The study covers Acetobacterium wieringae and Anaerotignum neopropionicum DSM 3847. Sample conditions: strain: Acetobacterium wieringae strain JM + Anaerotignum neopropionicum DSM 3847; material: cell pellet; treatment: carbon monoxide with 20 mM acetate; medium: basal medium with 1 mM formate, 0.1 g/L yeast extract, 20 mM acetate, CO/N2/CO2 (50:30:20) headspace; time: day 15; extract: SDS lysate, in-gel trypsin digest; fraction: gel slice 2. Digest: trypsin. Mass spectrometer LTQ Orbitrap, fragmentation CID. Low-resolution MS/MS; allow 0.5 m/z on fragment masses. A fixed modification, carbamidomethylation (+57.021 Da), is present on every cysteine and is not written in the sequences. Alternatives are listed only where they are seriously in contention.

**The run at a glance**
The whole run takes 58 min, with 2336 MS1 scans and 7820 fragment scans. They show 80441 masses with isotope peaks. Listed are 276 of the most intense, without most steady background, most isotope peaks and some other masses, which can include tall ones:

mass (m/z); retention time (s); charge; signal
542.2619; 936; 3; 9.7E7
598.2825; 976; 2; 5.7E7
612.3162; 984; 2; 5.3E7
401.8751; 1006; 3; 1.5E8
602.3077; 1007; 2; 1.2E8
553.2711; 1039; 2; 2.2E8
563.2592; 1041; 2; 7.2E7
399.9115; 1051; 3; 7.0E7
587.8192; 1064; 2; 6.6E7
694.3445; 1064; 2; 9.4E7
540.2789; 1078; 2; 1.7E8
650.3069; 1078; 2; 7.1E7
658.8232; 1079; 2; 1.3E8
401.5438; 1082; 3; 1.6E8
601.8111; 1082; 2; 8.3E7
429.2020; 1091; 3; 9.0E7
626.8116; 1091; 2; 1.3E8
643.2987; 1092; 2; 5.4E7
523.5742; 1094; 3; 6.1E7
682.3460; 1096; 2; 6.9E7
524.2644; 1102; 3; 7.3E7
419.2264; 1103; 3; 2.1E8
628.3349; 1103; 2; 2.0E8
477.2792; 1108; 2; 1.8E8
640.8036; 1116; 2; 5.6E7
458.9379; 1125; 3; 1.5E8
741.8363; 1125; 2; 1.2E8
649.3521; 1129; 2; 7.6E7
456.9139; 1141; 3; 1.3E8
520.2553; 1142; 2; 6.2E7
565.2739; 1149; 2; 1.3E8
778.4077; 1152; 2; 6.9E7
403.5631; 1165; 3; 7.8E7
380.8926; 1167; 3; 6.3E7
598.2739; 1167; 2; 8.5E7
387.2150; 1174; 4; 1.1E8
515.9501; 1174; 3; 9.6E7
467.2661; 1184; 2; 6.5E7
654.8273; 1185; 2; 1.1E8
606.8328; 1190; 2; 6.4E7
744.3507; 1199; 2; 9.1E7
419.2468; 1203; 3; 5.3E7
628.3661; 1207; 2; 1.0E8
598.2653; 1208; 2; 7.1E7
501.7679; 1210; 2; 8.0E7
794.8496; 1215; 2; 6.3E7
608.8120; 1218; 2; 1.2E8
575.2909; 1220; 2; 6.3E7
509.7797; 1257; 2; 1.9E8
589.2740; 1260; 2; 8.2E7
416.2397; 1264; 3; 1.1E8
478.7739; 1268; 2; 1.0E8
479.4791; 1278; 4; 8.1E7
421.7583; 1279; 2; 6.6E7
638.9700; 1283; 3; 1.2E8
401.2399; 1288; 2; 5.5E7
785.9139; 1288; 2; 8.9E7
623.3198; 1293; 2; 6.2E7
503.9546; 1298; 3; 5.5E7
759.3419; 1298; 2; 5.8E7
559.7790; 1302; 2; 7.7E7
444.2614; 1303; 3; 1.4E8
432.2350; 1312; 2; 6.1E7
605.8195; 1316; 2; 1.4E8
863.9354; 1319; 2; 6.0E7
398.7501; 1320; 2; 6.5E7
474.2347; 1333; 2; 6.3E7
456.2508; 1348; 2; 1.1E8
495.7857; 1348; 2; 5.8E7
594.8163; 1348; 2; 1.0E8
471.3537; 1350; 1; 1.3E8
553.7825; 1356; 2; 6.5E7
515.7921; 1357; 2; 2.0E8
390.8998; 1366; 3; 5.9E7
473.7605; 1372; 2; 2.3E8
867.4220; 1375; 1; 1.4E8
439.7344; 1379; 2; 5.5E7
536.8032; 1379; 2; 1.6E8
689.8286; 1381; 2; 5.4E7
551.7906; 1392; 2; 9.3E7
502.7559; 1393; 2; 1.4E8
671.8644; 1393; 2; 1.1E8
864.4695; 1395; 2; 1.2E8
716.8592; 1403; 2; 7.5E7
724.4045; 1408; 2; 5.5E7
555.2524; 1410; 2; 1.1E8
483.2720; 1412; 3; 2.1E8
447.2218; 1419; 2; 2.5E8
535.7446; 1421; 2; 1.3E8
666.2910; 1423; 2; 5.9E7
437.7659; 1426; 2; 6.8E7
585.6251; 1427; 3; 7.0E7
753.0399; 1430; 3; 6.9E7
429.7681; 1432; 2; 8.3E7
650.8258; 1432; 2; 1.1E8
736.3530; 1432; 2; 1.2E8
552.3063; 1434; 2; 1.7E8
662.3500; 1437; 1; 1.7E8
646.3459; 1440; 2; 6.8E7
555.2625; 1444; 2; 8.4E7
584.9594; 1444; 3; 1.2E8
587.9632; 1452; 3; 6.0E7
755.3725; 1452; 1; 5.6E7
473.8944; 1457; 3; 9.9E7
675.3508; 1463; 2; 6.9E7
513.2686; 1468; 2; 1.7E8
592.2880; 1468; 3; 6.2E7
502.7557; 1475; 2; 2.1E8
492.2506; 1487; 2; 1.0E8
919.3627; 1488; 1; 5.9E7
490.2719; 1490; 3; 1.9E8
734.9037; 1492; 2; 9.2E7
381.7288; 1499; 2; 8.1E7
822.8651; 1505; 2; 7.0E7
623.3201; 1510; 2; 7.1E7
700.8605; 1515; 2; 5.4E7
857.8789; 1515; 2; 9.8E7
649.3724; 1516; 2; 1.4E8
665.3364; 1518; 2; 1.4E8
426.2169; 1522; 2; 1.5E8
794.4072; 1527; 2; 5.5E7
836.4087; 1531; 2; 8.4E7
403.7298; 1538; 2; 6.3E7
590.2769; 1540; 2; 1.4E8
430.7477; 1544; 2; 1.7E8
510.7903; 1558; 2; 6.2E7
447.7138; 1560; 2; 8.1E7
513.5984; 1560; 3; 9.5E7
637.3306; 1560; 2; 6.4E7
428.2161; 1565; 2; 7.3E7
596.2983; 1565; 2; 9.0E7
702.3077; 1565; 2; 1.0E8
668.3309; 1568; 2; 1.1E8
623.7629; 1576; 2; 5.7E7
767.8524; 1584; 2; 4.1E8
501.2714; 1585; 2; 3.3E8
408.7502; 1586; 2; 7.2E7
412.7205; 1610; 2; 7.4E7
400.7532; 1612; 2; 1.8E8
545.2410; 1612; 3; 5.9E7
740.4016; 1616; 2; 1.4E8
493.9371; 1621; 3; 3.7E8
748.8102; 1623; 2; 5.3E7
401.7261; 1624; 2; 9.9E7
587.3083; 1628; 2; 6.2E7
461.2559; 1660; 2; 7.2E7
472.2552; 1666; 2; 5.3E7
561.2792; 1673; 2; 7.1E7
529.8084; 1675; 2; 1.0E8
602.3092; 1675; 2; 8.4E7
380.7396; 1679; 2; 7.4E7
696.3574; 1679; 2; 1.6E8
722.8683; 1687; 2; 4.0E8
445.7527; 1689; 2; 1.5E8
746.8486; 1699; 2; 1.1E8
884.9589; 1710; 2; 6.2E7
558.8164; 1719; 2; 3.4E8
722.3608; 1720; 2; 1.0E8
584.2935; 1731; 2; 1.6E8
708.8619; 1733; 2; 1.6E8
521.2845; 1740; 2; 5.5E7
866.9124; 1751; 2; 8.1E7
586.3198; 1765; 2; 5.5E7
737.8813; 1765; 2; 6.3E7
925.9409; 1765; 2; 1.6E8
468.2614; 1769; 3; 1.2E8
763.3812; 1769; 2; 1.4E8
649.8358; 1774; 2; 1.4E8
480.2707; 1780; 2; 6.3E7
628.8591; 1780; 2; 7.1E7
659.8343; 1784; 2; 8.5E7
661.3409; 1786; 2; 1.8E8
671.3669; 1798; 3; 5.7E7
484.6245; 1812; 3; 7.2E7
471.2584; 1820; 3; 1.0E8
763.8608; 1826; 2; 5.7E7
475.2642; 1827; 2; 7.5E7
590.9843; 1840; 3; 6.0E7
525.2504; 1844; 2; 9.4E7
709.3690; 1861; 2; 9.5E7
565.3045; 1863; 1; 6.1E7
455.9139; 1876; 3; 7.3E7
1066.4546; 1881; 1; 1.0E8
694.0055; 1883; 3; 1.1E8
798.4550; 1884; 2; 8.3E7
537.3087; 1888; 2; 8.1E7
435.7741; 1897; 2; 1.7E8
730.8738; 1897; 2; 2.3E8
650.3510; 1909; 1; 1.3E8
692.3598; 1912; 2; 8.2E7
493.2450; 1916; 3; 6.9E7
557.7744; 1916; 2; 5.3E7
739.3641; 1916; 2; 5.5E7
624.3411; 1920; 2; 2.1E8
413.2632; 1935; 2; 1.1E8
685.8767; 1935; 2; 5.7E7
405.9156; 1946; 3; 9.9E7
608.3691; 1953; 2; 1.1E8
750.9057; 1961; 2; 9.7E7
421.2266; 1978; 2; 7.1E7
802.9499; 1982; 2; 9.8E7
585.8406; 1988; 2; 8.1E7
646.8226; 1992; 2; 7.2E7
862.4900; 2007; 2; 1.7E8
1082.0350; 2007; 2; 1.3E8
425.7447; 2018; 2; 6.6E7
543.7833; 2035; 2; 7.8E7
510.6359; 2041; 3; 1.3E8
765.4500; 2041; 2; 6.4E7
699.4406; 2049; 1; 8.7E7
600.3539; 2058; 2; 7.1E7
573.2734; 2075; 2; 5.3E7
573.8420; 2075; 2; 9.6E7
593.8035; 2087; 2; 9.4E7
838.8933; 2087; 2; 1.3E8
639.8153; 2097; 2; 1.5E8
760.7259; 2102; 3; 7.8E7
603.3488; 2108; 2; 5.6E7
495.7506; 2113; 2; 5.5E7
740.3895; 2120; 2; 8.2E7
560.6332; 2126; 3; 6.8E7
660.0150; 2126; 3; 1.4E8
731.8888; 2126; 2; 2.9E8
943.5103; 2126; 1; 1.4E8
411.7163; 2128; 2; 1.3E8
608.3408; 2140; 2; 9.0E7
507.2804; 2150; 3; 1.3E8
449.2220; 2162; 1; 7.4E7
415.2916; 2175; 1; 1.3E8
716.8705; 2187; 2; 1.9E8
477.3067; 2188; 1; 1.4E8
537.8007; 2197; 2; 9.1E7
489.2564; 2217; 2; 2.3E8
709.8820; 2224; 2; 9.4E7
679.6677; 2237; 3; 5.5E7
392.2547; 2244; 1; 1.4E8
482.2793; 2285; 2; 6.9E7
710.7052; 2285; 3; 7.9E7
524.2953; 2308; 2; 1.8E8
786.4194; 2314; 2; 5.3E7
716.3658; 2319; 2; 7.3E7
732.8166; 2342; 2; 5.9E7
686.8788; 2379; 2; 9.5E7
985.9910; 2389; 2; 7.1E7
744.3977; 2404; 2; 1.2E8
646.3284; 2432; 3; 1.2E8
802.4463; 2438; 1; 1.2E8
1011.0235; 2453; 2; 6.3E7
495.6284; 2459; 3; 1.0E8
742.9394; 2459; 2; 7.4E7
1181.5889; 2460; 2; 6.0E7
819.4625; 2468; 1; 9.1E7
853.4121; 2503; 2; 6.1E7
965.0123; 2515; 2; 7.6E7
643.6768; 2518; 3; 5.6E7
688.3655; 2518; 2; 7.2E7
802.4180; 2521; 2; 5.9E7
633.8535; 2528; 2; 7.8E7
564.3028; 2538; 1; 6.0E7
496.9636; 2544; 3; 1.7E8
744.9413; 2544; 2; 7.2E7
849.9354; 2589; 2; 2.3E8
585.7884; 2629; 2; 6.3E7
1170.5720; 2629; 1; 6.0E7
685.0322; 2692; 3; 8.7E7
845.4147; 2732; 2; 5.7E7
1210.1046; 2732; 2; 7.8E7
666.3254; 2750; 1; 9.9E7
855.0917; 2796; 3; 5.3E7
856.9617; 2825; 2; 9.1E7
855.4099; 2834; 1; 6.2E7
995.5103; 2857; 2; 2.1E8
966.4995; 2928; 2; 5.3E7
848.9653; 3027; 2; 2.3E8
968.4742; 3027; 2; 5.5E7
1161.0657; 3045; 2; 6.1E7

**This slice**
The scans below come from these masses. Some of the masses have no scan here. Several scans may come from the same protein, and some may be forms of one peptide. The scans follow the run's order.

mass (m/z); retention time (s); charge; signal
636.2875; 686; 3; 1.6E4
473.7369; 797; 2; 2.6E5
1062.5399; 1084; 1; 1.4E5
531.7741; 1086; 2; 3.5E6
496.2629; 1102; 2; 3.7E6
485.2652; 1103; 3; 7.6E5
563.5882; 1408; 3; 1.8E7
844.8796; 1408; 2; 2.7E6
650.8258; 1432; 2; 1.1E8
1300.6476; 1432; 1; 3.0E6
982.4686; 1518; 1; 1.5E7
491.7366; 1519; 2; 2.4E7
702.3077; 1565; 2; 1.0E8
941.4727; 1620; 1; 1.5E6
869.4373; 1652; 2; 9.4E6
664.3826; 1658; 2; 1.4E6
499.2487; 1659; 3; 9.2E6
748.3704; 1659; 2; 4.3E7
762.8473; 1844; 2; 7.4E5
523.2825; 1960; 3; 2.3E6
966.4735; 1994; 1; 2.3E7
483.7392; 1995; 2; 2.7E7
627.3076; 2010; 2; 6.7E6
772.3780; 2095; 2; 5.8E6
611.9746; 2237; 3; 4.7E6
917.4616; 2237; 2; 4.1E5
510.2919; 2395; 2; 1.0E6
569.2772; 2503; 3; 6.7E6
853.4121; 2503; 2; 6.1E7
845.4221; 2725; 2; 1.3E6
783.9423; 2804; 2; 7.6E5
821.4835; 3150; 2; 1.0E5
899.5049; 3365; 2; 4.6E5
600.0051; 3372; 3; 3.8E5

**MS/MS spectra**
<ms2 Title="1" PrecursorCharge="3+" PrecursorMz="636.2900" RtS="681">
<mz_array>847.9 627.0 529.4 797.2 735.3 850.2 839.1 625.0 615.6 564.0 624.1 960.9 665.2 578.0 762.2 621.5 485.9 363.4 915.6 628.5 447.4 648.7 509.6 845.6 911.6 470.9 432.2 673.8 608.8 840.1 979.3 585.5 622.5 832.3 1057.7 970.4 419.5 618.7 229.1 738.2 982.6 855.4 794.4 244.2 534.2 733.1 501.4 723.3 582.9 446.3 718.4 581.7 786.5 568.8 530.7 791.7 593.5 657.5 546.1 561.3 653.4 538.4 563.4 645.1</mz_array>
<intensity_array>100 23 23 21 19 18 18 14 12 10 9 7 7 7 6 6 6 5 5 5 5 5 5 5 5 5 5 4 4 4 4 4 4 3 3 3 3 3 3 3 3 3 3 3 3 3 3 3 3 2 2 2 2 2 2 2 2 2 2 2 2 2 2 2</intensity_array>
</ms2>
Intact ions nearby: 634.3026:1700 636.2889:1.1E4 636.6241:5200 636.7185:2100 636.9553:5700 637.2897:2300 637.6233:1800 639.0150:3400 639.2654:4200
Candidates:
1) VITGKEDNAEDSSDSN(deam)PK (confidence 0.95)
Interpreted peaks: {"y(2)": 244.2, "y(4)": 446.3, "b(10) 2+": 529.4, "y(5)": 561.3, "y(11) 2+": 582.9, "b(6)": 628.5, "b(13) 2+": 673.8, "y(7)": 735.3, "y(15) 2+": 797.2, "y(16)-H2O 2+": 839.1, "y(16) 2+": 847.9, "y(8)": 850.2, "y(9)": 979.3, "b(10)": 1057.7}

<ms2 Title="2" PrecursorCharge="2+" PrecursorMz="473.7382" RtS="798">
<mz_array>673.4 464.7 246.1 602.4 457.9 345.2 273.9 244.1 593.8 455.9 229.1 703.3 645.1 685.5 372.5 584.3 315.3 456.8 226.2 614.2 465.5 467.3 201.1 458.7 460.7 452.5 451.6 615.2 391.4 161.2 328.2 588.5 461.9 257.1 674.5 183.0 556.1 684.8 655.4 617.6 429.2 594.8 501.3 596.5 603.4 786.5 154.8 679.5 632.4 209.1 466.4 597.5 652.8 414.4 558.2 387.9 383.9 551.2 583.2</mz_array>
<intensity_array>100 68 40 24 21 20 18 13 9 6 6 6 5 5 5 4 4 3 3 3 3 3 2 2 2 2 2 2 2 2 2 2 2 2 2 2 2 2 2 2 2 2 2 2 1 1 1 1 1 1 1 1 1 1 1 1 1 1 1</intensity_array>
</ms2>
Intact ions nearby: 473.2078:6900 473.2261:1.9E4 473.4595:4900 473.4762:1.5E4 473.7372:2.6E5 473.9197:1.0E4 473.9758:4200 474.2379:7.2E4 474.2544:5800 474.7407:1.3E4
Candidates:
1) CLAETGAPK (confidence 0.99)
Interpreted peaks: {"y(2)-H2O": 226.2, "y(2)": 244.1, "a(2)": 246.1, "b(2)": 273.9, "y(3)": 315.3, "b(3)": 345.2, "prec-H2O 2+": 464.7, "y(6)-H2O": 584.3, "y(6)": 602.4, "y(6) isotope": 603.4, "b(6)-H2O": 614.2, "y(7)": 673.4, "y(7) isotope": 674.5, "b(7)-H2O": 685.5, "b(7)": 703.3}

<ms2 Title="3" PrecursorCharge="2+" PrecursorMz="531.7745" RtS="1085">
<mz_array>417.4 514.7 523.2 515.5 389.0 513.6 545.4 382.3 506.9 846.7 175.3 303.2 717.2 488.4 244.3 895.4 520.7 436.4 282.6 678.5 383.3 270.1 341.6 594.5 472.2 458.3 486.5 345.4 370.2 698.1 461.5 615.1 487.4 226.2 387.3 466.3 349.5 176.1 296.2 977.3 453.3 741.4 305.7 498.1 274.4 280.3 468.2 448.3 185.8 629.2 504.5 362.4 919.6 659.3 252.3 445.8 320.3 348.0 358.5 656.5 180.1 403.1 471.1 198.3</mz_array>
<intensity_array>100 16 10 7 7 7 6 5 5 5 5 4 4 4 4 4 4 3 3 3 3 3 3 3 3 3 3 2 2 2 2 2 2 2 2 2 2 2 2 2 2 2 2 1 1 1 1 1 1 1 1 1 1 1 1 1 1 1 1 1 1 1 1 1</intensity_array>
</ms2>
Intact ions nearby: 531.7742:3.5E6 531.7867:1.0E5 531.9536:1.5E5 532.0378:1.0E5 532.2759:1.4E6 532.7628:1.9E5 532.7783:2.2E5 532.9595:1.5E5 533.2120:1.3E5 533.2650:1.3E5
Candidates:
1) DTETASIAVR (confidence 0.90)
Interpreted peaks: {"y(1)": 175.3, "y(3)": 345.4, "y(4)": 458.3, "prec-H2O 2+": 523.2, "y(5)": 545.4, "y(8)": 846.7}

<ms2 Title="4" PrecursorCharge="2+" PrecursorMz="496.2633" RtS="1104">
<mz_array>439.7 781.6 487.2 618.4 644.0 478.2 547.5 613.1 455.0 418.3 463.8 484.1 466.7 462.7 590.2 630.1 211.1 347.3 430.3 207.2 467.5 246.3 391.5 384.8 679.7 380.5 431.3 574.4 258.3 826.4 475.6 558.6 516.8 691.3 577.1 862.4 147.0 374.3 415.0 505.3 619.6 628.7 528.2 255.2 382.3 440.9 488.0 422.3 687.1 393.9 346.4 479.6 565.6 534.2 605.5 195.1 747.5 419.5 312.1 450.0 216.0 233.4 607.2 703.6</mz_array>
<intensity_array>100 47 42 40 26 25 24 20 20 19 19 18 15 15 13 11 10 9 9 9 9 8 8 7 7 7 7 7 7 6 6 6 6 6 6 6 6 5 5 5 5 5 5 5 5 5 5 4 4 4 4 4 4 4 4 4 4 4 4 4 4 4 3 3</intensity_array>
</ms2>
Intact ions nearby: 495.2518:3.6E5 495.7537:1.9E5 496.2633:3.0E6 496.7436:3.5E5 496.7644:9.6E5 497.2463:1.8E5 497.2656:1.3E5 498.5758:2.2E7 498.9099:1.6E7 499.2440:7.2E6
Candidates:
1) LPYAEATAR (confidence 0.99)
Interpreted peaks: {"b(2)": 211.1, "y(2)": 246.3, "a(3)": 346.4, "y(3)": 347.3, "b(3)": 374.3, "y(7) 2+": 391.5, "y(4)": 418.3, "y(4) isotope": 419.5, "y(8) 2+": 439.7, "prec-H2O 2+": 487.2, "y(5)": 547.5, "b(5)": 574.4, "y(6)": 618.4, "y(7)": 781.6}

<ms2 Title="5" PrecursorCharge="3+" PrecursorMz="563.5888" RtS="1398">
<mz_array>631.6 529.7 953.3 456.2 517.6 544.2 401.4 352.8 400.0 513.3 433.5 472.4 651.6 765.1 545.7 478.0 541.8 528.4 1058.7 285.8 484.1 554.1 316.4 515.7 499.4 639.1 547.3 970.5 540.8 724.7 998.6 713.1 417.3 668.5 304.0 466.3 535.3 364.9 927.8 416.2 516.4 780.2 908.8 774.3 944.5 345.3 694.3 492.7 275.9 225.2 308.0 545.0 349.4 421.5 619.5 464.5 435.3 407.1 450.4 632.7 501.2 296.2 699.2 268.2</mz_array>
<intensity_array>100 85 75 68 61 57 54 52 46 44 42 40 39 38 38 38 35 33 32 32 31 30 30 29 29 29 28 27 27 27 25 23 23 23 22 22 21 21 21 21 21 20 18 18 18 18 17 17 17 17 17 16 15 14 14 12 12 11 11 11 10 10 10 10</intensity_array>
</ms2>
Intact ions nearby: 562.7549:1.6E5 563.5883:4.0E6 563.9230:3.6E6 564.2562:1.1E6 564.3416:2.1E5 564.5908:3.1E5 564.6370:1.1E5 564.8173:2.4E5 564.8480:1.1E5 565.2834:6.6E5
Candidates:
1) ERGWDEDGIPTEER (confidence 0.95)
Interpreted peaks: {"y(5) 2+": 316.4, "y(7) 2+": 401.4, "y(3)": 433.5, "b(8)-H2O 2+": 464.5, "b(4) or b(9) 2+": 529.7, "y(5)": 631.6, "y(5) isotope": 632.7, "b(9)": 1058.7}

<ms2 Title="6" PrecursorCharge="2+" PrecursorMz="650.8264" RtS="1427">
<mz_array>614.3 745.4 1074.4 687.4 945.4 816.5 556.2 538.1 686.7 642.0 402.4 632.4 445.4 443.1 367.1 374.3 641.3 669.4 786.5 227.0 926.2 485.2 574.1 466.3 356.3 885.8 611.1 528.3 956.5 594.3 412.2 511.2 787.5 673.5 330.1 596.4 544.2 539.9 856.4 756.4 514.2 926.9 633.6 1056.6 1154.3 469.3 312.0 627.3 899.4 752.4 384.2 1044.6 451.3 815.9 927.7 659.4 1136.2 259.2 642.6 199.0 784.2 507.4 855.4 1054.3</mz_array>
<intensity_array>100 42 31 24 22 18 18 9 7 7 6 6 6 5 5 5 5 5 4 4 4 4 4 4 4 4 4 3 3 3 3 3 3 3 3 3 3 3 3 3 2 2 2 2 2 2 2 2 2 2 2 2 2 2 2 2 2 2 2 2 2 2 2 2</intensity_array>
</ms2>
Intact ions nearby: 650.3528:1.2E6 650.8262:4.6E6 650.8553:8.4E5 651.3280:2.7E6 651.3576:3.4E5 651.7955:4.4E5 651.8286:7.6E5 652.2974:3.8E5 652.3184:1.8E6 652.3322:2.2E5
Candidates:
1) LLEEAMPDGPTK (confidence 0.99)
Interpreted peaks: {"b(2)": 227.0, "b(3)": 356.3, "y(4)": 402.4, "b(4)": 485.2, "a(5)": 528.3, "y(10) 2+ or b(5)-H2O": 538.1, "b(5)": 556.2, "y(11) 2+": 594.3, "y(6)-H2O": 596.4, "y(6)": 614.3, "prec-H2O 2+": 642.0, "b(6)-H2O": 669.4, "b(6)": 687.4, "y(7)": 745.4, "a(7)": 756.4, "y(8)": 816.5, "b(8)": 899.4, "y(9)": 945.4, "b(9)": 956.5, "y(10)": 1074.4}

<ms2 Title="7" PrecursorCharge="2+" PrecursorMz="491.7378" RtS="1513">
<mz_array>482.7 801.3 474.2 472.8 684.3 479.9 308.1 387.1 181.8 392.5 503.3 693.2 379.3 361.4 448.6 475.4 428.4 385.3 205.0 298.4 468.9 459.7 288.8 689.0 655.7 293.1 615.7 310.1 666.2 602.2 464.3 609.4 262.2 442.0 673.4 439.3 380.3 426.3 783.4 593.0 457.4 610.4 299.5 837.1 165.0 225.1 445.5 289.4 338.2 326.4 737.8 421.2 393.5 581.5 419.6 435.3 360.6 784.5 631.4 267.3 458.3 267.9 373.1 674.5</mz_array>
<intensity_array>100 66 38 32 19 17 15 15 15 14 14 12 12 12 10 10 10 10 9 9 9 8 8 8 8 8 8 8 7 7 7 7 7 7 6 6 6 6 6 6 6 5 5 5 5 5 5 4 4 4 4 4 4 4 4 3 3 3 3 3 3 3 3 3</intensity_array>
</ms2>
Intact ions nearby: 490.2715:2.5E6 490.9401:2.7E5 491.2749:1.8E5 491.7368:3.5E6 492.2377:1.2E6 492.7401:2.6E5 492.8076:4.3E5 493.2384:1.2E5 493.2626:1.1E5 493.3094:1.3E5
Candidates:
1) GIQGM(ox)GLQY (confidence 0.95)
Interpreted peaks: {"y(1)": 181.8, "y(2)-NH3": 293.1, "y(2)": 310.1, "b(4)-H2O": 338.2, "y(4)": 479.9, "prec-H2O 2+": 482.7, "b(5)": 503.3, "b(7)": 673.4, "b(7) isotope": 674.5, "y(6)": 684.3, "b(8)-H2O": 783.4, "b(8)-H2O isotope": 784.5, "b(8)": 801.3}

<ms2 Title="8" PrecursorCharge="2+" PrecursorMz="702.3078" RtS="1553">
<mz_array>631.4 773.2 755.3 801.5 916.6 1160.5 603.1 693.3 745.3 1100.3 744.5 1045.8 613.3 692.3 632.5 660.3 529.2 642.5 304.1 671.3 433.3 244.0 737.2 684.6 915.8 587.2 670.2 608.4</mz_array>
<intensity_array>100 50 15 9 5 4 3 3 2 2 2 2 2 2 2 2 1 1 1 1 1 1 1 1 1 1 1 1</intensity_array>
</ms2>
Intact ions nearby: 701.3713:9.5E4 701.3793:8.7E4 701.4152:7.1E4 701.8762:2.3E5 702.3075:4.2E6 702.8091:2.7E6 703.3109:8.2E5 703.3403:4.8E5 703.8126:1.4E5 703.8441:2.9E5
Candidates:
1) GWDEDGIPTEER (confidence 0.99)
Interpreted peaks: {"b(5)": 603.1, "y(5)": 631.4, "y(5) isotope": 632.5, "b(6)": 660.3, "prec-H2O 2+": 693.3, "y(6)": 744.5, "a(7)": 745.3, "b(7)-H2O": 755.3, "b(7)": 773.2, "y(7)": 801.5, "y(8)": 916.6, "b(10)": 1100.3, "y(10)": 1160.5}

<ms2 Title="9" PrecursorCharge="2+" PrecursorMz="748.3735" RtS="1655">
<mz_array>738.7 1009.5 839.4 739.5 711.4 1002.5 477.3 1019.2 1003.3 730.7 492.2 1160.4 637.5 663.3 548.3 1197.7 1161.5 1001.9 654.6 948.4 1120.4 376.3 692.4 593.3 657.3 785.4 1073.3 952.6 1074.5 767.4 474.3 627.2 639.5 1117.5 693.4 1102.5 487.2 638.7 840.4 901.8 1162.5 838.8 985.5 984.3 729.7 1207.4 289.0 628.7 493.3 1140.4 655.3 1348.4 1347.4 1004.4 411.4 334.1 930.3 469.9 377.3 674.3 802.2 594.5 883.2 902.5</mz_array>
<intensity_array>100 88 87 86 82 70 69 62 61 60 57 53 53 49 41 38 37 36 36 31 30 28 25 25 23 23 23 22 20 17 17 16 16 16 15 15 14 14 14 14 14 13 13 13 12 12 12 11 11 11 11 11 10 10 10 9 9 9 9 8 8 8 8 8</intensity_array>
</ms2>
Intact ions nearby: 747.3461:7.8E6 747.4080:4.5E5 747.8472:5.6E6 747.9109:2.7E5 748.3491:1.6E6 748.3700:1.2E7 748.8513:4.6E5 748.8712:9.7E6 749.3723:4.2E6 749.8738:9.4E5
Candidates:
1) GIQGMGLQYATSNR (confidence 0.99)
Interpreted peaks: {"y(2)": 289.0, "y(3)": 376.3, "y(3) isotope": 377.3, "y(4)": 477.3, "b(5)": 487.2, "y(5)": 548.3, "b(7)": 657.3, "y(12) 2+": 663.3, "y(6)": 711.4, "b(8)-H2O": 767.4, "b(8)": 785.4, "y(7)": 839.4, "y(7) isotope": 840.4, "b(9)": 948.4, "y(8)": 952.6, "b(10)-NH3": 1002.5, "y(9)": 1009.5, "y(11)": 1197.7}

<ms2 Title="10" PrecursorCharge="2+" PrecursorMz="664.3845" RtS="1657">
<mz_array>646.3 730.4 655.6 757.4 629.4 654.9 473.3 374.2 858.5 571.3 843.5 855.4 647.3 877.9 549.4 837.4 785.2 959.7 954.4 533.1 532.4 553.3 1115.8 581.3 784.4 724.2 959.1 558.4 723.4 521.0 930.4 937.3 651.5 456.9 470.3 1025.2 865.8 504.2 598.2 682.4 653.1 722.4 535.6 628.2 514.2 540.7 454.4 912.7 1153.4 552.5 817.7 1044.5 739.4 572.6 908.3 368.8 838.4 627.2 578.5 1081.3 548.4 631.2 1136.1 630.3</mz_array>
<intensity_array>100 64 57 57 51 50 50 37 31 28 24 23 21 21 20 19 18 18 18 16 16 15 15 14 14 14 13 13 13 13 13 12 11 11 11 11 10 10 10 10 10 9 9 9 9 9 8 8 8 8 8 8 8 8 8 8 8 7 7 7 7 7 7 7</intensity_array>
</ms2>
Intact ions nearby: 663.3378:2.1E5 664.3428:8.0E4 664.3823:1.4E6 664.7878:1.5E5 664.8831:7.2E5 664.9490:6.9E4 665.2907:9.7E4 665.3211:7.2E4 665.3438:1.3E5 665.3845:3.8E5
Candidates:
1) LVANSLTGVVAQR (confidence 0.90)
Interpreted peaks: {"y(3)": 374.2, "y(4)": 473.3, "y(11) 2+": 558.4, "b(6)-NH3": 581.3, "y(6)": 629.4, "y(6) isotope": 630.3, "prec-H2O 2+": 655.6, "b(7)-NH3": 682.4, "y(7)": 730.4, "b(8)-NH3": 739.4, "b(9)-H2O": 837.4, "y(8)": 843.5, "b(9)": 855.4, "y(9)": 930.4, "y(10)": 1044.5}

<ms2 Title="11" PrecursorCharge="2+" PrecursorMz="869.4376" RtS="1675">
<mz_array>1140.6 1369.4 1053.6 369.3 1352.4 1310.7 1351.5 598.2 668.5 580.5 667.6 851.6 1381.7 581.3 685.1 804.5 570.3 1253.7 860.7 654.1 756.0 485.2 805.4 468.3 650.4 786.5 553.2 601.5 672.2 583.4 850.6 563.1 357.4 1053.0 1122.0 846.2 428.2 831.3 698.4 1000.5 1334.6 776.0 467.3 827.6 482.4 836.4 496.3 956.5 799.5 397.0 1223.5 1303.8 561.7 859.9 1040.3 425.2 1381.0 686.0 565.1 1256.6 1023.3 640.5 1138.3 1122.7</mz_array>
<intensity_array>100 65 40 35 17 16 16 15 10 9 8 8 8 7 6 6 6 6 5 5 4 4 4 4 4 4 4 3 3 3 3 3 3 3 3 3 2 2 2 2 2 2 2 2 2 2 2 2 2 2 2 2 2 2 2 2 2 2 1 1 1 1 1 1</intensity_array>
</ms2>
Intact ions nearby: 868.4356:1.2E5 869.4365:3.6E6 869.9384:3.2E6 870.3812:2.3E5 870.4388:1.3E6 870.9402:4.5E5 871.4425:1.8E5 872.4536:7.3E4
Candidates:
1) NLEAGISPEEDTLPPR (confidence 0.99)
Interpreted peaks: {"y(3)": 369.3, "b(4)": 428.2, "b(5)-NH3": 468.3, "y(4)": 482.4, "b(5)": 485.2, "a(6)": 570.3, "b(6)-H2O": 580.5, "y(5)": 583.4, "b(6)": 598.2, "b(7)-NH3": 668.5, "y(6)": 698.4, "y(14) 2+": 756.0, "prec-H2O 2+": 860.7, "y(9)": 1053.6, "y(10)": 1140.6, "y(11)": 1253.7, "b(12)": 1256.6, "y(12)": 1310.7, "y(13)": 1381.7}

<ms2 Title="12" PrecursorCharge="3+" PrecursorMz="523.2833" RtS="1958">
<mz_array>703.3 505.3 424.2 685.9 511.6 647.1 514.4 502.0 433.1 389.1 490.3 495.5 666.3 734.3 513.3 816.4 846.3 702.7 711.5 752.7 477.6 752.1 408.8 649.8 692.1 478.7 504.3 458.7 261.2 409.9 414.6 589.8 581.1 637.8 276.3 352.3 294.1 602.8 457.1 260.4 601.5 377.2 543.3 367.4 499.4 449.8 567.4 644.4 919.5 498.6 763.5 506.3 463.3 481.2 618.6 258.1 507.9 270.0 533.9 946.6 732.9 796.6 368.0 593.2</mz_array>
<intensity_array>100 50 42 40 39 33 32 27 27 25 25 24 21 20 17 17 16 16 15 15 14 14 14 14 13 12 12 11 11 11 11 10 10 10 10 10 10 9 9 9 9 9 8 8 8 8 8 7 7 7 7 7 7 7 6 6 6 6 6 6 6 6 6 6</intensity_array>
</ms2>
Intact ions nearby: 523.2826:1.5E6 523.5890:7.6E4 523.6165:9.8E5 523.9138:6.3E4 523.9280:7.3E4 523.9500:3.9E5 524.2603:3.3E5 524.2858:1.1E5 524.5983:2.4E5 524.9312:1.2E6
Candidates:
1) HAIVDESINSLIEK (confidence 0.99)
Interpreted peaks: {"y(2)-H2O": 258.1, "y(2)": 276.3, "a(3)": 294.1, "y(6) 2+": 352.3, "y(3)": 389.1, "y(7) 2+": 408.8, "b(8)-H2O 2+": 424.2, "b(8) 2+": 433.1, "b(9)-H2O 2+": 481.2, "b(9) 2+": 490.3, "b(10) 2+": 533.9, "b(12)-H2O 2+": 637.8, "b(12) 2+ or b(6)-H2O": 647.1, "y(6)": 703.3, "b(13) 2+": 711.5, "b(7)": 752.1, "y(7)": 816.4}

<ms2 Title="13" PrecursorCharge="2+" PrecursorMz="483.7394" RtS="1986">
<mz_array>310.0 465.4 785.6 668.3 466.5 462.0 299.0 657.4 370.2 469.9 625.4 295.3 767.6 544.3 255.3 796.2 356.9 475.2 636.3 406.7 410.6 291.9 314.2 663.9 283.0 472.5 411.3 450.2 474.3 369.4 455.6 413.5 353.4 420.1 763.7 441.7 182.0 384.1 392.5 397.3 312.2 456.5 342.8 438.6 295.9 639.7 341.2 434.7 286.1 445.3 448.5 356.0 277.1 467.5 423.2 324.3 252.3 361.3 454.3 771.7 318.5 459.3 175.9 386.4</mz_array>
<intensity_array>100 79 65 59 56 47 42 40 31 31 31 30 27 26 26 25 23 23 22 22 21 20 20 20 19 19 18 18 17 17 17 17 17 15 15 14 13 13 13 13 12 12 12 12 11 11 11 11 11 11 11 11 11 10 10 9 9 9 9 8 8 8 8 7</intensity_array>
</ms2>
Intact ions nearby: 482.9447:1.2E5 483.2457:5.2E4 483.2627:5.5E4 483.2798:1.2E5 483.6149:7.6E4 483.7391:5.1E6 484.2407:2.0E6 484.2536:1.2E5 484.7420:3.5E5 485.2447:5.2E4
Against scan 7, the neutral mass is about 16.00 Da lighter. Shared peaks include that scan's y(1) and y(2). Shifted by that mass: that scan's b(7) to 657.4, b(8) to 785.6, y(6) to 668.3.
Candidates:
1) GIQGMGLQY (confidence 0.99)
Interpreted peaks: {"y(1)": 182.0, "b(3)": 299.0, "y(2)": 310.0, "y(3)": 423.2, "b(6)": 544.3, "b(7)": 657.4, "y(6)": 668.3, "b(8)": 785.6, "y(7)": 796.2}

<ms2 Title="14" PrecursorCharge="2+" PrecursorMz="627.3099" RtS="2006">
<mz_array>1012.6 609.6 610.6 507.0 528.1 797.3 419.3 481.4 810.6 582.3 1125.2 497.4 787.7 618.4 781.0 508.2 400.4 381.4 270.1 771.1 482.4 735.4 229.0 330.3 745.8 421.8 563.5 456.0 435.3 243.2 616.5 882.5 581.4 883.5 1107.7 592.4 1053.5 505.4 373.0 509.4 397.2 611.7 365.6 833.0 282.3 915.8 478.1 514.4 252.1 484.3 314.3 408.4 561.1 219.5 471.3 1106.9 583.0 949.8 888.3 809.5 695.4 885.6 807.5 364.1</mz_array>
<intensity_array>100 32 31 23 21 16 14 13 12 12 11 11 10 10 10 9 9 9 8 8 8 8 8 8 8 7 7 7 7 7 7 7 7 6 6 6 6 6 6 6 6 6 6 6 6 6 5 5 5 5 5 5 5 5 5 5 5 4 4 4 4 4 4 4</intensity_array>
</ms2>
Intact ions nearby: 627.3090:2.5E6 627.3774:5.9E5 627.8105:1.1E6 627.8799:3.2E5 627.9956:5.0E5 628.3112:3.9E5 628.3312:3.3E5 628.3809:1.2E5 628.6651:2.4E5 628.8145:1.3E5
Candidates: no peptide assigned

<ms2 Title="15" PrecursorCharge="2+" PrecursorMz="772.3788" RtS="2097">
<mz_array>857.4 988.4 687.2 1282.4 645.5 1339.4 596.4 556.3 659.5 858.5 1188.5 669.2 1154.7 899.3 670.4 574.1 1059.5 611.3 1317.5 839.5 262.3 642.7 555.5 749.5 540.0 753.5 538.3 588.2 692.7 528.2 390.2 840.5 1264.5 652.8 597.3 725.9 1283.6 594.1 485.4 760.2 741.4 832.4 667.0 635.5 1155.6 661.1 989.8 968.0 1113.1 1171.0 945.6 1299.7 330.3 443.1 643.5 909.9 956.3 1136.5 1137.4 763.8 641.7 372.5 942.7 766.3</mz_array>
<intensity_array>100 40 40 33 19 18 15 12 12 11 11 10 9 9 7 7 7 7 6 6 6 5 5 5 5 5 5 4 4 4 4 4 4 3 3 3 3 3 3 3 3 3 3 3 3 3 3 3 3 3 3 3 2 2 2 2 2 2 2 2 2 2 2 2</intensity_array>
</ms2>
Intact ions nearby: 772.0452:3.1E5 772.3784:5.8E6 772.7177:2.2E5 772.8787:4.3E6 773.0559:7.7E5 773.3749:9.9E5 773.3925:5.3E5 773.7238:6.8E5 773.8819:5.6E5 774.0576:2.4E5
Compared with scan 6, the neutral mass is about 243.10 Da heavier. The peaks in common include that scan's b(5), b(6), b(8) and b(9). Moved by the same mass: that scan's y(4) to 645.5 (y(6) here), y(6) to 857.4 (y(8) here), y(7) to 988.4 (y(9) here), y(8) to 1059.5 (y(10) here), y(9) to 1188.5 (y(11) here).
Candidates:
1) LLEEAMPDGPTKGW (confidence 0.99)
Interpreted peaks: {"y(3)": 390.2, "a(5)": 528.2, "b(5)-H2O": 538.3, "b(5)": 556.3, "y(5)": 588.2, "y(6)": 645.5, "y(12) 2+": 659.5, "b(6)-H2O": 669.2, "b(6)": 687.2, "y(7)": 760.2, "b(7)-H2O": 766.3, "y(8)": 857.4, "y(8) isotope": 858.5, "b(8)": 899.3, "b(9)": 956.3, "y(9)": 988.4, "y(10)": 1059.5, "b(11)-H2O": 1136.5, "b(11)": 1154.7, "b(11) isotope": 1155.6, "y(11)": 1188.5, "b(12)-H2O": 1264.5, "b(12)": 1282.4, "b(12) isotope": 1283.6, "y(12)": 1317.5, "b(13)": 1339.4}

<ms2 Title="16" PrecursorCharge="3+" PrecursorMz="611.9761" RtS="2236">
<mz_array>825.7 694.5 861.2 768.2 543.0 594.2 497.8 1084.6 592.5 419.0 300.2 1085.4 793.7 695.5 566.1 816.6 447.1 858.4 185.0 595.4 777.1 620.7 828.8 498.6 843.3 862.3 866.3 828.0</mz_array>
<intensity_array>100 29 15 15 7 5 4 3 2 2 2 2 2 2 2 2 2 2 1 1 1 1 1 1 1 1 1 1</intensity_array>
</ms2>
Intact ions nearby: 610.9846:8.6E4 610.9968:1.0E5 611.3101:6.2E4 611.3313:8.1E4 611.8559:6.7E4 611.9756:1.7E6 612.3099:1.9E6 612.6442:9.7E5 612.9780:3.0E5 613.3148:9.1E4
Candidates:
1) LADFFGVPEYSM(ox)SVKK (confidence 0.99)
Interpreted peaks: {"b(3)": 300.2, "y(9) 2+": 543.0, "y(10) 2+": 592.5, "b(5)": 594.2, "b(5) isotope": 595.4, "y(12) 2+": 694.5, "y(13) 2+": 768.2, "y(14) 2+": 825.7, "y(15) 2+": 861.2, "y(9)": 1084.6, "y(9) isotope": 1085.4}

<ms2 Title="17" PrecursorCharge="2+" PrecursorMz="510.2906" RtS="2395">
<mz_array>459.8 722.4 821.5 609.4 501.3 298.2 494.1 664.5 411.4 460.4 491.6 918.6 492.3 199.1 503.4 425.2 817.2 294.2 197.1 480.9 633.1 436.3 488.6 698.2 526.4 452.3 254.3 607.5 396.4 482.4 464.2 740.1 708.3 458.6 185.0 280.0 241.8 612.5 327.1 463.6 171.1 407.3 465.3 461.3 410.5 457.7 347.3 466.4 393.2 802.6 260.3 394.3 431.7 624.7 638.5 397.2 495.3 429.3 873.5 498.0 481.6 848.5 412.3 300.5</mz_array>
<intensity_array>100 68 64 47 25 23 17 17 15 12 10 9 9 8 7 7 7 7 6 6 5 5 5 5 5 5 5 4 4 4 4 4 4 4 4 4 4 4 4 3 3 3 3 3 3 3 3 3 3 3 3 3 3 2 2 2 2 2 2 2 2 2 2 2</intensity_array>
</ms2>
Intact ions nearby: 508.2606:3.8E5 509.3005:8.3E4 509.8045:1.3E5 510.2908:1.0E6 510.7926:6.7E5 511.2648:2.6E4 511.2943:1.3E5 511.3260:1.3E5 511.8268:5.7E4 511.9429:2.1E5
Candidates:
1) TPVLDSIFK (confidence 0.99)
Interpreted peaks: {"a(2)": 171.1, "b(2)": 199.1, "y(2)": 294.2, "b(3)": 298.2, "y(3)": 407.3, "b(4) or y(7) 2+": 411.4, "y(8) 2+": 459.8, "y(4)": 494.1, "y(4) isotope": 495.3, "prec-H2O 2+": 501.3, "b(5)": 526.4, "y(5)": 609.4, "y(6)": 722.4, "y(7)": 821.5, "b(8)": 873.5, "y(8)": 918.6}

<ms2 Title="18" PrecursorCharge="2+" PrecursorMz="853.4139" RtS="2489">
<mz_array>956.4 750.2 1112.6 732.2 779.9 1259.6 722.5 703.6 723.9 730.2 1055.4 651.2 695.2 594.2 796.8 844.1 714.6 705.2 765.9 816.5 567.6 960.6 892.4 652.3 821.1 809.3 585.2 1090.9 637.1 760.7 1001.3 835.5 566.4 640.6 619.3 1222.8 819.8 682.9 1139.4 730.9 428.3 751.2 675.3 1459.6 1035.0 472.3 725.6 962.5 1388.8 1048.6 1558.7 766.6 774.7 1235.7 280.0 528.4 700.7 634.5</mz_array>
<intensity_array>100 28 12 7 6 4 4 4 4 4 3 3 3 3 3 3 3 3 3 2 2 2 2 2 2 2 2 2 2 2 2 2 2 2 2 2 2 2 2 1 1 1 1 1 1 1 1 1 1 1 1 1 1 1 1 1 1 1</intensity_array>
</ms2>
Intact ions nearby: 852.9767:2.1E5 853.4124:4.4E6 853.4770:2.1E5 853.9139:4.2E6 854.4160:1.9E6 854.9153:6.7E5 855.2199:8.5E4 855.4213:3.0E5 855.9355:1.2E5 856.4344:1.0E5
Against scan 16, the neutral mass is about 128.09 Da lighter. The peaks in common include that scan's b(5). Moved by the same mass, divided by the ion's charge: scan 16's y(9) to 956.4 (y(8) here), y(15) 2+ to 796.8 (y(14) 2+ here).
Candidates:
1) LADFFGVPEYSM(ox)SVK (confidence 0.99)
Interpreted peaks: {"b(5)": 594.2, "b(6)": 651.2, "y(6)": 730.2, "b(7)-H2O": 732.2, "b(7)": 750.2, "b(7) isotope": 751.2, "y(14) 2+": 796.8, "y(8)": 956.4, "y(9)": 1055.4, "y(10)": 1112.6, "y(11)": 1259.6}

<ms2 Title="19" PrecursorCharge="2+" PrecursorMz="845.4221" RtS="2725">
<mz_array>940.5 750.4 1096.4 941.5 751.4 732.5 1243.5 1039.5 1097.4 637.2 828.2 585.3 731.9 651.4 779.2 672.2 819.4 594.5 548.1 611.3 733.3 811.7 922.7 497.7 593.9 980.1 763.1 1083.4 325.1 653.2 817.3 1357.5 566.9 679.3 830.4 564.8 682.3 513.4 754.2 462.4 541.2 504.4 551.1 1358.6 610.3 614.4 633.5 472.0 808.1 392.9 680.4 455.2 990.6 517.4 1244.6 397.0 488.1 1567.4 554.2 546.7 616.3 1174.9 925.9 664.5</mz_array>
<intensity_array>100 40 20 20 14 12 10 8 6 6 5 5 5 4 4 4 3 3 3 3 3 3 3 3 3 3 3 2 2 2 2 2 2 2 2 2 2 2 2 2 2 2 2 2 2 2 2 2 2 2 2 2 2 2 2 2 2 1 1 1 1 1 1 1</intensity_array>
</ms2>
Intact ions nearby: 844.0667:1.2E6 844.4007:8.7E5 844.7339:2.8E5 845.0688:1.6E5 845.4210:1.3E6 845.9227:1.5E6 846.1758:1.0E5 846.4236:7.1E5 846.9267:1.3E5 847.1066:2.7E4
Against scan 18, the neutral mass is about 15.98 Da lighter. Shared peaks include that scan's b(5), b(6) and b(7). Moved by the same mass: that scan's y(8) to 940.5, y(9) to 1039.5, y(10) to 1096.4, y(11) to 1243.5.
Candidates:
1) LADFFGVPEYSMSVK (confidence 0.90)
Interpreted peaks: {"b(5)": 594.5, "b(6)": 651.4, "b(7)-H2O": 732.5, "b(7)-H2O isotope": 733.3, "b(7)": 750.4, "b(7) isotope": 751.4, "a(8)": 819.4, "y(8)": 940.5, "y(8) isotope": 941.5, "y(9)": 1039.5, "y(10)": 1096.4, "y(10) isotope": 1097.4, "y(11)": 1243.5, "y(11) isotope": 1244.6, "b(12)": 1357.5, "b(12) isotope": 1358.6}

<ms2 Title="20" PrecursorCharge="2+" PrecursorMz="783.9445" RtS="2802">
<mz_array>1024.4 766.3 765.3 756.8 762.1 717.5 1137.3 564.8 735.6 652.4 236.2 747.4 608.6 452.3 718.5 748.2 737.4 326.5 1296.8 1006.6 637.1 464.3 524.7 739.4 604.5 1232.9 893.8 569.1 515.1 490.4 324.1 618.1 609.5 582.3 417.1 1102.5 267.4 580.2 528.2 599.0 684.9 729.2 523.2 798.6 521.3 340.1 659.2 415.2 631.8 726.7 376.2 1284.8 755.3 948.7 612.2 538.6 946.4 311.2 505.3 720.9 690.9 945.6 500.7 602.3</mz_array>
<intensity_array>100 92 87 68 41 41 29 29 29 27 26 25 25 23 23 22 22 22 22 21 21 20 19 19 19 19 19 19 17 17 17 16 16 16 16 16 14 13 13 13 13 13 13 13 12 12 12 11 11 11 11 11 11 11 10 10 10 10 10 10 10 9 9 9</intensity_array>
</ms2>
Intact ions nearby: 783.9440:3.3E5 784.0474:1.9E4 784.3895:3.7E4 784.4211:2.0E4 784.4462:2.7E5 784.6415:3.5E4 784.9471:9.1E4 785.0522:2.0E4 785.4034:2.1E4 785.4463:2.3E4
Candidates:
1) LTNTLGSYISSLGLK (confidence 0.75)
2) anything else (confidence 0.25)
Interpreted peaks: {"a(5)": 515.1, "b(6)-H2O": 582.3, "y(6)": 604.5, "y(7)": 717.5, "y(7) isotope": 718.5, "b(9)-NH3": 946.4, "y(10)": 1024.4, "b(11) or y(11)": 1137.3}

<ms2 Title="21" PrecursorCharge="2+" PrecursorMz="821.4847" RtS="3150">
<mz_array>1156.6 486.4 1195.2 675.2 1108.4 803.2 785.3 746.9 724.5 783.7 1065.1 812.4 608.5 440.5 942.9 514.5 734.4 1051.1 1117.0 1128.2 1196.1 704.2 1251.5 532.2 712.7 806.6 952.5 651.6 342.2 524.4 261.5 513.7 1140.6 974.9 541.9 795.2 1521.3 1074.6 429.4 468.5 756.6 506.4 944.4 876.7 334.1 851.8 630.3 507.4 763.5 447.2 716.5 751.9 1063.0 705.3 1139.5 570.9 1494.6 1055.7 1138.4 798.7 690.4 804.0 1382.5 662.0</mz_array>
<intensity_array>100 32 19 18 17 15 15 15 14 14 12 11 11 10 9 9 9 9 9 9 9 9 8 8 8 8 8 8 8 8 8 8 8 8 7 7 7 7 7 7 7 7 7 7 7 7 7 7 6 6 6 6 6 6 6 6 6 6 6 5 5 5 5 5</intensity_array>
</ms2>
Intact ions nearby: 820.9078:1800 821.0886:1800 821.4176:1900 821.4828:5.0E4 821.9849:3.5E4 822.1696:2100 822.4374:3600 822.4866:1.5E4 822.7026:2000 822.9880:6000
Candidates: no confident match

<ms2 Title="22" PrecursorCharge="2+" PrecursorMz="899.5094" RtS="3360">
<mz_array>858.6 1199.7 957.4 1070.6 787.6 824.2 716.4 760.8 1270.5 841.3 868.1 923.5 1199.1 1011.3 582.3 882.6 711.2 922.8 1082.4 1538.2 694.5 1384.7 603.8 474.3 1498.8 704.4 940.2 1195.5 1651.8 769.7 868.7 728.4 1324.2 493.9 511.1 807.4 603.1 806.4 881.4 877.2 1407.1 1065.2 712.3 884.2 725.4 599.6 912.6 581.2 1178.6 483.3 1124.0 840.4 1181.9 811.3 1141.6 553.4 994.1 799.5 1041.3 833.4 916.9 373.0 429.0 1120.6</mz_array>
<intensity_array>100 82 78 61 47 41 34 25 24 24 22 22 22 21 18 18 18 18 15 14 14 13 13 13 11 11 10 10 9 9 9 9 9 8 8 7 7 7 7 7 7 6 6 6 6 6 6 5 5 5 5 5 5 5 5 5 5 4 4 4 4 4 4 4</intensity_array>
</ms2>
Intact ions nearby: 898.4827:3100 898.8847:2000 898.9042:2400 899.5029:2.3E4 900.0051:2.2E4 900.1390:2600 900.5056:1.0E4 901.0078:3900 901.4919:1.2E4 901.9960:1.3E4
Candidates:
1) VAENNAEIVAALETLIK (confidence 0.90)
Interpreted peaks: {"y(3)": 373.0, "y(4)": 474.3, "b(5)-NH3": 511.1, "b(6)-H2O": 581.2, "b(6)-NH3": 582.3, "y(5)": 603.1, "b(7)-NH3": 711.2, "b(7)-NH3 isotope": 712.3, "y(6)": 716.4, "b(7)": 728.4, "y(7)": 787.6, "y(8)-H2O": 840.4, "b(8)": 841.3, "y(8)": 858.6, "a(9)": 912.6, "b(9)": 940.2, "y(9)": 957.4, "b(10)": 1011.3, "y(10)": 1070.6, "b(11)": 1082.4, "b(12)-NH3": 1178.6, "b(12)": 1195.5, "y(11)": 1199.7, "y(12)": 1270.5, "y(13)": 1384.7, "y(14)": 1498.8, "b(16)": 1651.8}

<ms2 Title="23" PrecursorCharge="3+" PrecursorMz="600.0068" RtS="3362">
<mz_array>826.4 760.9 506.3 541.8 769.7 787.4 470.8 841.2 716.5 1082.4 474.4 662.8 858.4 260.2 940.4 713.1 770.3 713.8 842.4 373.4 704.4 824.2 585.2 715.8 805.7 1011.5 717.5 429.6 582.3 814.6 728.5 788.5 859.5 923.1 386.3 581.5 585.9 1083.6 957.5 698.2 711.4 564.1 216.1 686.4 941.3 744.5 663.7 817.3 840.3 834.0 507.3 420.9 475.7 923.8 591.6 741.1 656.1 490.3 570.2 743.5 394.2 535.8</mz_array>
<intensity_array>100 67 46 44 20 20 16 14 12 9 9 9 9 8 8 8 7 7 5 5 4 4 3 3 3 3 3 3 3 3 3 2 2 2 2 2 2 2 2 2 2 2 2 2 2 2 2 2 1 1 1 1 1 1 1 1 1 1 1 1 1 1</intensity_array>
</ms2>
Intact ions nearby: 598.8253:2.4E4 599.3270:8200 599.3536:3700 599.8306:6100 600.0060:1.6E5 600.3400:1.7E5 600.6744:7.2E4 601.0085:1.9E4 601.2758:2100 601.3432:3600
The same neutral mass as scan 22, in a different charge state and at about the same time. The peaks in common include that scan's b(9), b(10), b(11), y(3), y(4), y(6), y(7) and y(8).
Candidates:
1) VAENNAEIVAALETLIK (confidence 0.99)
Interpreted peaks: {"y(2)": 260.2, "y(3)": 373.4, "y(8) 2+": 429.6, "y(4)": 474.4, "b(10) 2+": 506.3, "b(11) 2+": 541.8, "b(6)-NH3": 582.3, "y(5)-H2O": 585.2, "b(13) 2+": 662.8, "b(14)-H2O 2+": 704.4, "y(6)": 716.5, "y(6) isotope": 717.5, "b(7)": 728.5, "b(15)-H2O 2+": 760.9, "b(15) 2+": 769.7, "y(7)": 787.4, "y(7) isotope": 788.5, "y(15) 2+": 814.6, "b(16) 2+": 826.4, "b(8) or y(16)-H2O 2+": 841.2, "y(8)": 858.4, "y(8) isotope": 859.5, "b(9)": 940.4, "b(9) isotope": 941.3, "b(10)": 1011.5, "b(11)": 1082.4, "b(11) isotope": 1083.6}

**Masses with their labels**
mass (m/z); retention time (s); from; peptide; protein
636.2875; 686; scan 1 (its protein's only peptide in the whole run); VITGKEDNAEDSSDSN(deam)PK; Uncharacterized protein (A0ABY6HJS8) (rests on one peptide)
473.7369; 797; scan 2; CLAETGAPK; Desulfoferrodoxin (A0ABY6HCI9)
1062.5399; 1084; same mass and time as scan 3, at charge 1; DTETASIAVR; Type II secretion system protein GspE (A0A5D0WTP9)
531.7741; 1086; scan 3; DTETASIAVR; Type II secretion system protein GspE (A0A5D0WTP9)
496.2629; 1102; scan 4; LPYAEATAR; lpxH
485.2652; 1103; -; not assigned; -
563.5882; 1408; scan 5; ERGWDEDGIPTEER; Aldehyde ferredoxin oxidoreductase family protein (A0A5D0WVH4)
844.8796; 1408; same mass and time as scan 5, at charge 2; ERGWDEDGIPTEER; Aldehyde ferredoxin oxidoreductase family protein (A0A5D0WVH4)
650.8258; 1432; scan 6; LLEEAMPDGPTK; Aldehyde ferredoxin oxidoreductase family protein (A0A5D0WVH4)
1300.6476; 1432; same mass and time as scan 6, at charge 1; LLEEAMPDGPTK; Aldehyde ferredoxin oxidoreductase family protein (A0A5D0WVH4)
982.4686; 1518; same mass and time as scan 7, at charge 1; GIQGM(ox)GLQY; Aldehyde ferredoxin oxidoreductase family protein (A0A5D0WVH4)
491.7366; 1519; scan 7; GIQGM(ox)GLQY; Aldehyde ferredoxin oxidoreductase family protein (A0A5D0WVH4)
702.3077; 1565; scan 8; GWDEDGIPTEER; Aldehyde ferredoxin oxidoreductase family protein (A0A5D0WVH4)
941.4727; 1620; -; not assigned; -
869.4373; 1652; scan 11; NLEAGISPEEDTLPPR; Aldehyde ferredoxin oxidoreductase family protein (A0A5D0WVH4)
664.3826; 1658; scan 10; LVANSLTGVVAQR; Type II secretion system protein GspE (A0A5D0WTP9)
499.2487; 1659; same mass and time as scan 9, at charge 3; GIQGMGLQYATSNR; Aldehyde ferredoxin oxidoreductase family protein (A0A5D0WVH4)
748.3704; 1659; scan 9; GIQGMGLQYATSNR; Aldehyde ferredoxin oxidoreductase family protein (A0A5D0WVH4)
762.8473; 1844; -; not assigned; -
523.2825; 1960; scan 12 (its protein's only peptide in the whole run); HAIVDESINSLIEK; ASKHA domain-containing protein (A0ABY6HEV3) (rests on one peptide)
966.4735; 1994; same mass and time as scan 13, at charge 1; GIQGMGLQY; Aldehyde ferredoxin oxidoreductase family protein (A0A5D0WVH4)
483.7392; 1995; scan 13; GIQGMGLQY; Aldehyde ferredoxin oxidoreductase family protein (A0A5D0WVH4)
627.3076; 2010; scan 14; not assigned; -
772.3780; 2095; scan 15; LLEEAMPDGPTKGW; Aldehyde ferredoxin oxidoreductase family protein (A0A5D0WVH4)
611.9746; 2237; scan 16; LADFFGVPEYSM(ox)SVKK; Aldehyde ferredoxin oxidoreductase family protein (A0A5D0WVH4)
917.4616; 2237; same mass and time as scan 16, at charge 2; LADFFGVPEYSM(ox)SVKK; Aldehyde ferredoxin oxidoreductase family protein (A0A5D0WVH4)
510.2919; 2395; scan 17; TPVLDSIFK; gpmI
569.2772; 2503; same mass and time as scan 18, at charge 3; LADFFGVPEYSM(ox)SVK; Aldehyde ferredoxin oxidoreductase family protein (A0A5D0WVH4)
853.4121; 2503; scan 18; LADFFGVPEYSM(ox)SVK; Aldehyde ferredoxin oxidoreductase family protein (A0A5D0WVH4)
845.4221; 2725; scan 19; LADFFGVPEYSMSVK; Aldehyde ferredoxin oxidoreductase family protein (A0A5D0WVH4)
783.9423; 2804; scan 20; LTNTLGSYISSLGLK (uncertain); gpmI, if the peptide is right
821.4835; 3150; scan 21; not assigned; -
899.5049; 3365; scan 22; VAENNAEIVAALETLIK; lpxH
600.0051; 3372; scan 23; VAENNAEIVAALETLIK; lpxH

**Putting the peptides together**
- Scans 3 and 10: 2 peptides of Type II secretion system protein GspE (FXB42_03760, A0A5D0WTP9, Acetobacterium wieringae). These scans cover residues 393-402 and 435-447 of its 560 residues.
- Scans 4, 22 and 23: 2 peptides of Metallophosphoesterase (lpxH, A0A1F2PED7, Acetobacterium wieringae). These scans cover residues 116-132 and 327-335 of its 430 residues.
- Scans 5, 6, 7, 8, 9, 11, 13, 15, 16, 18 and 19: 9 peptides of Aldehyde ferredoxin oxidoreductase family protein (FXB42_01365, A0A5D0WVH4, Acetobacterium wieringae). These scans cover residues 405-420, 430-443, 536-565 and 579-592 of its 599 residues.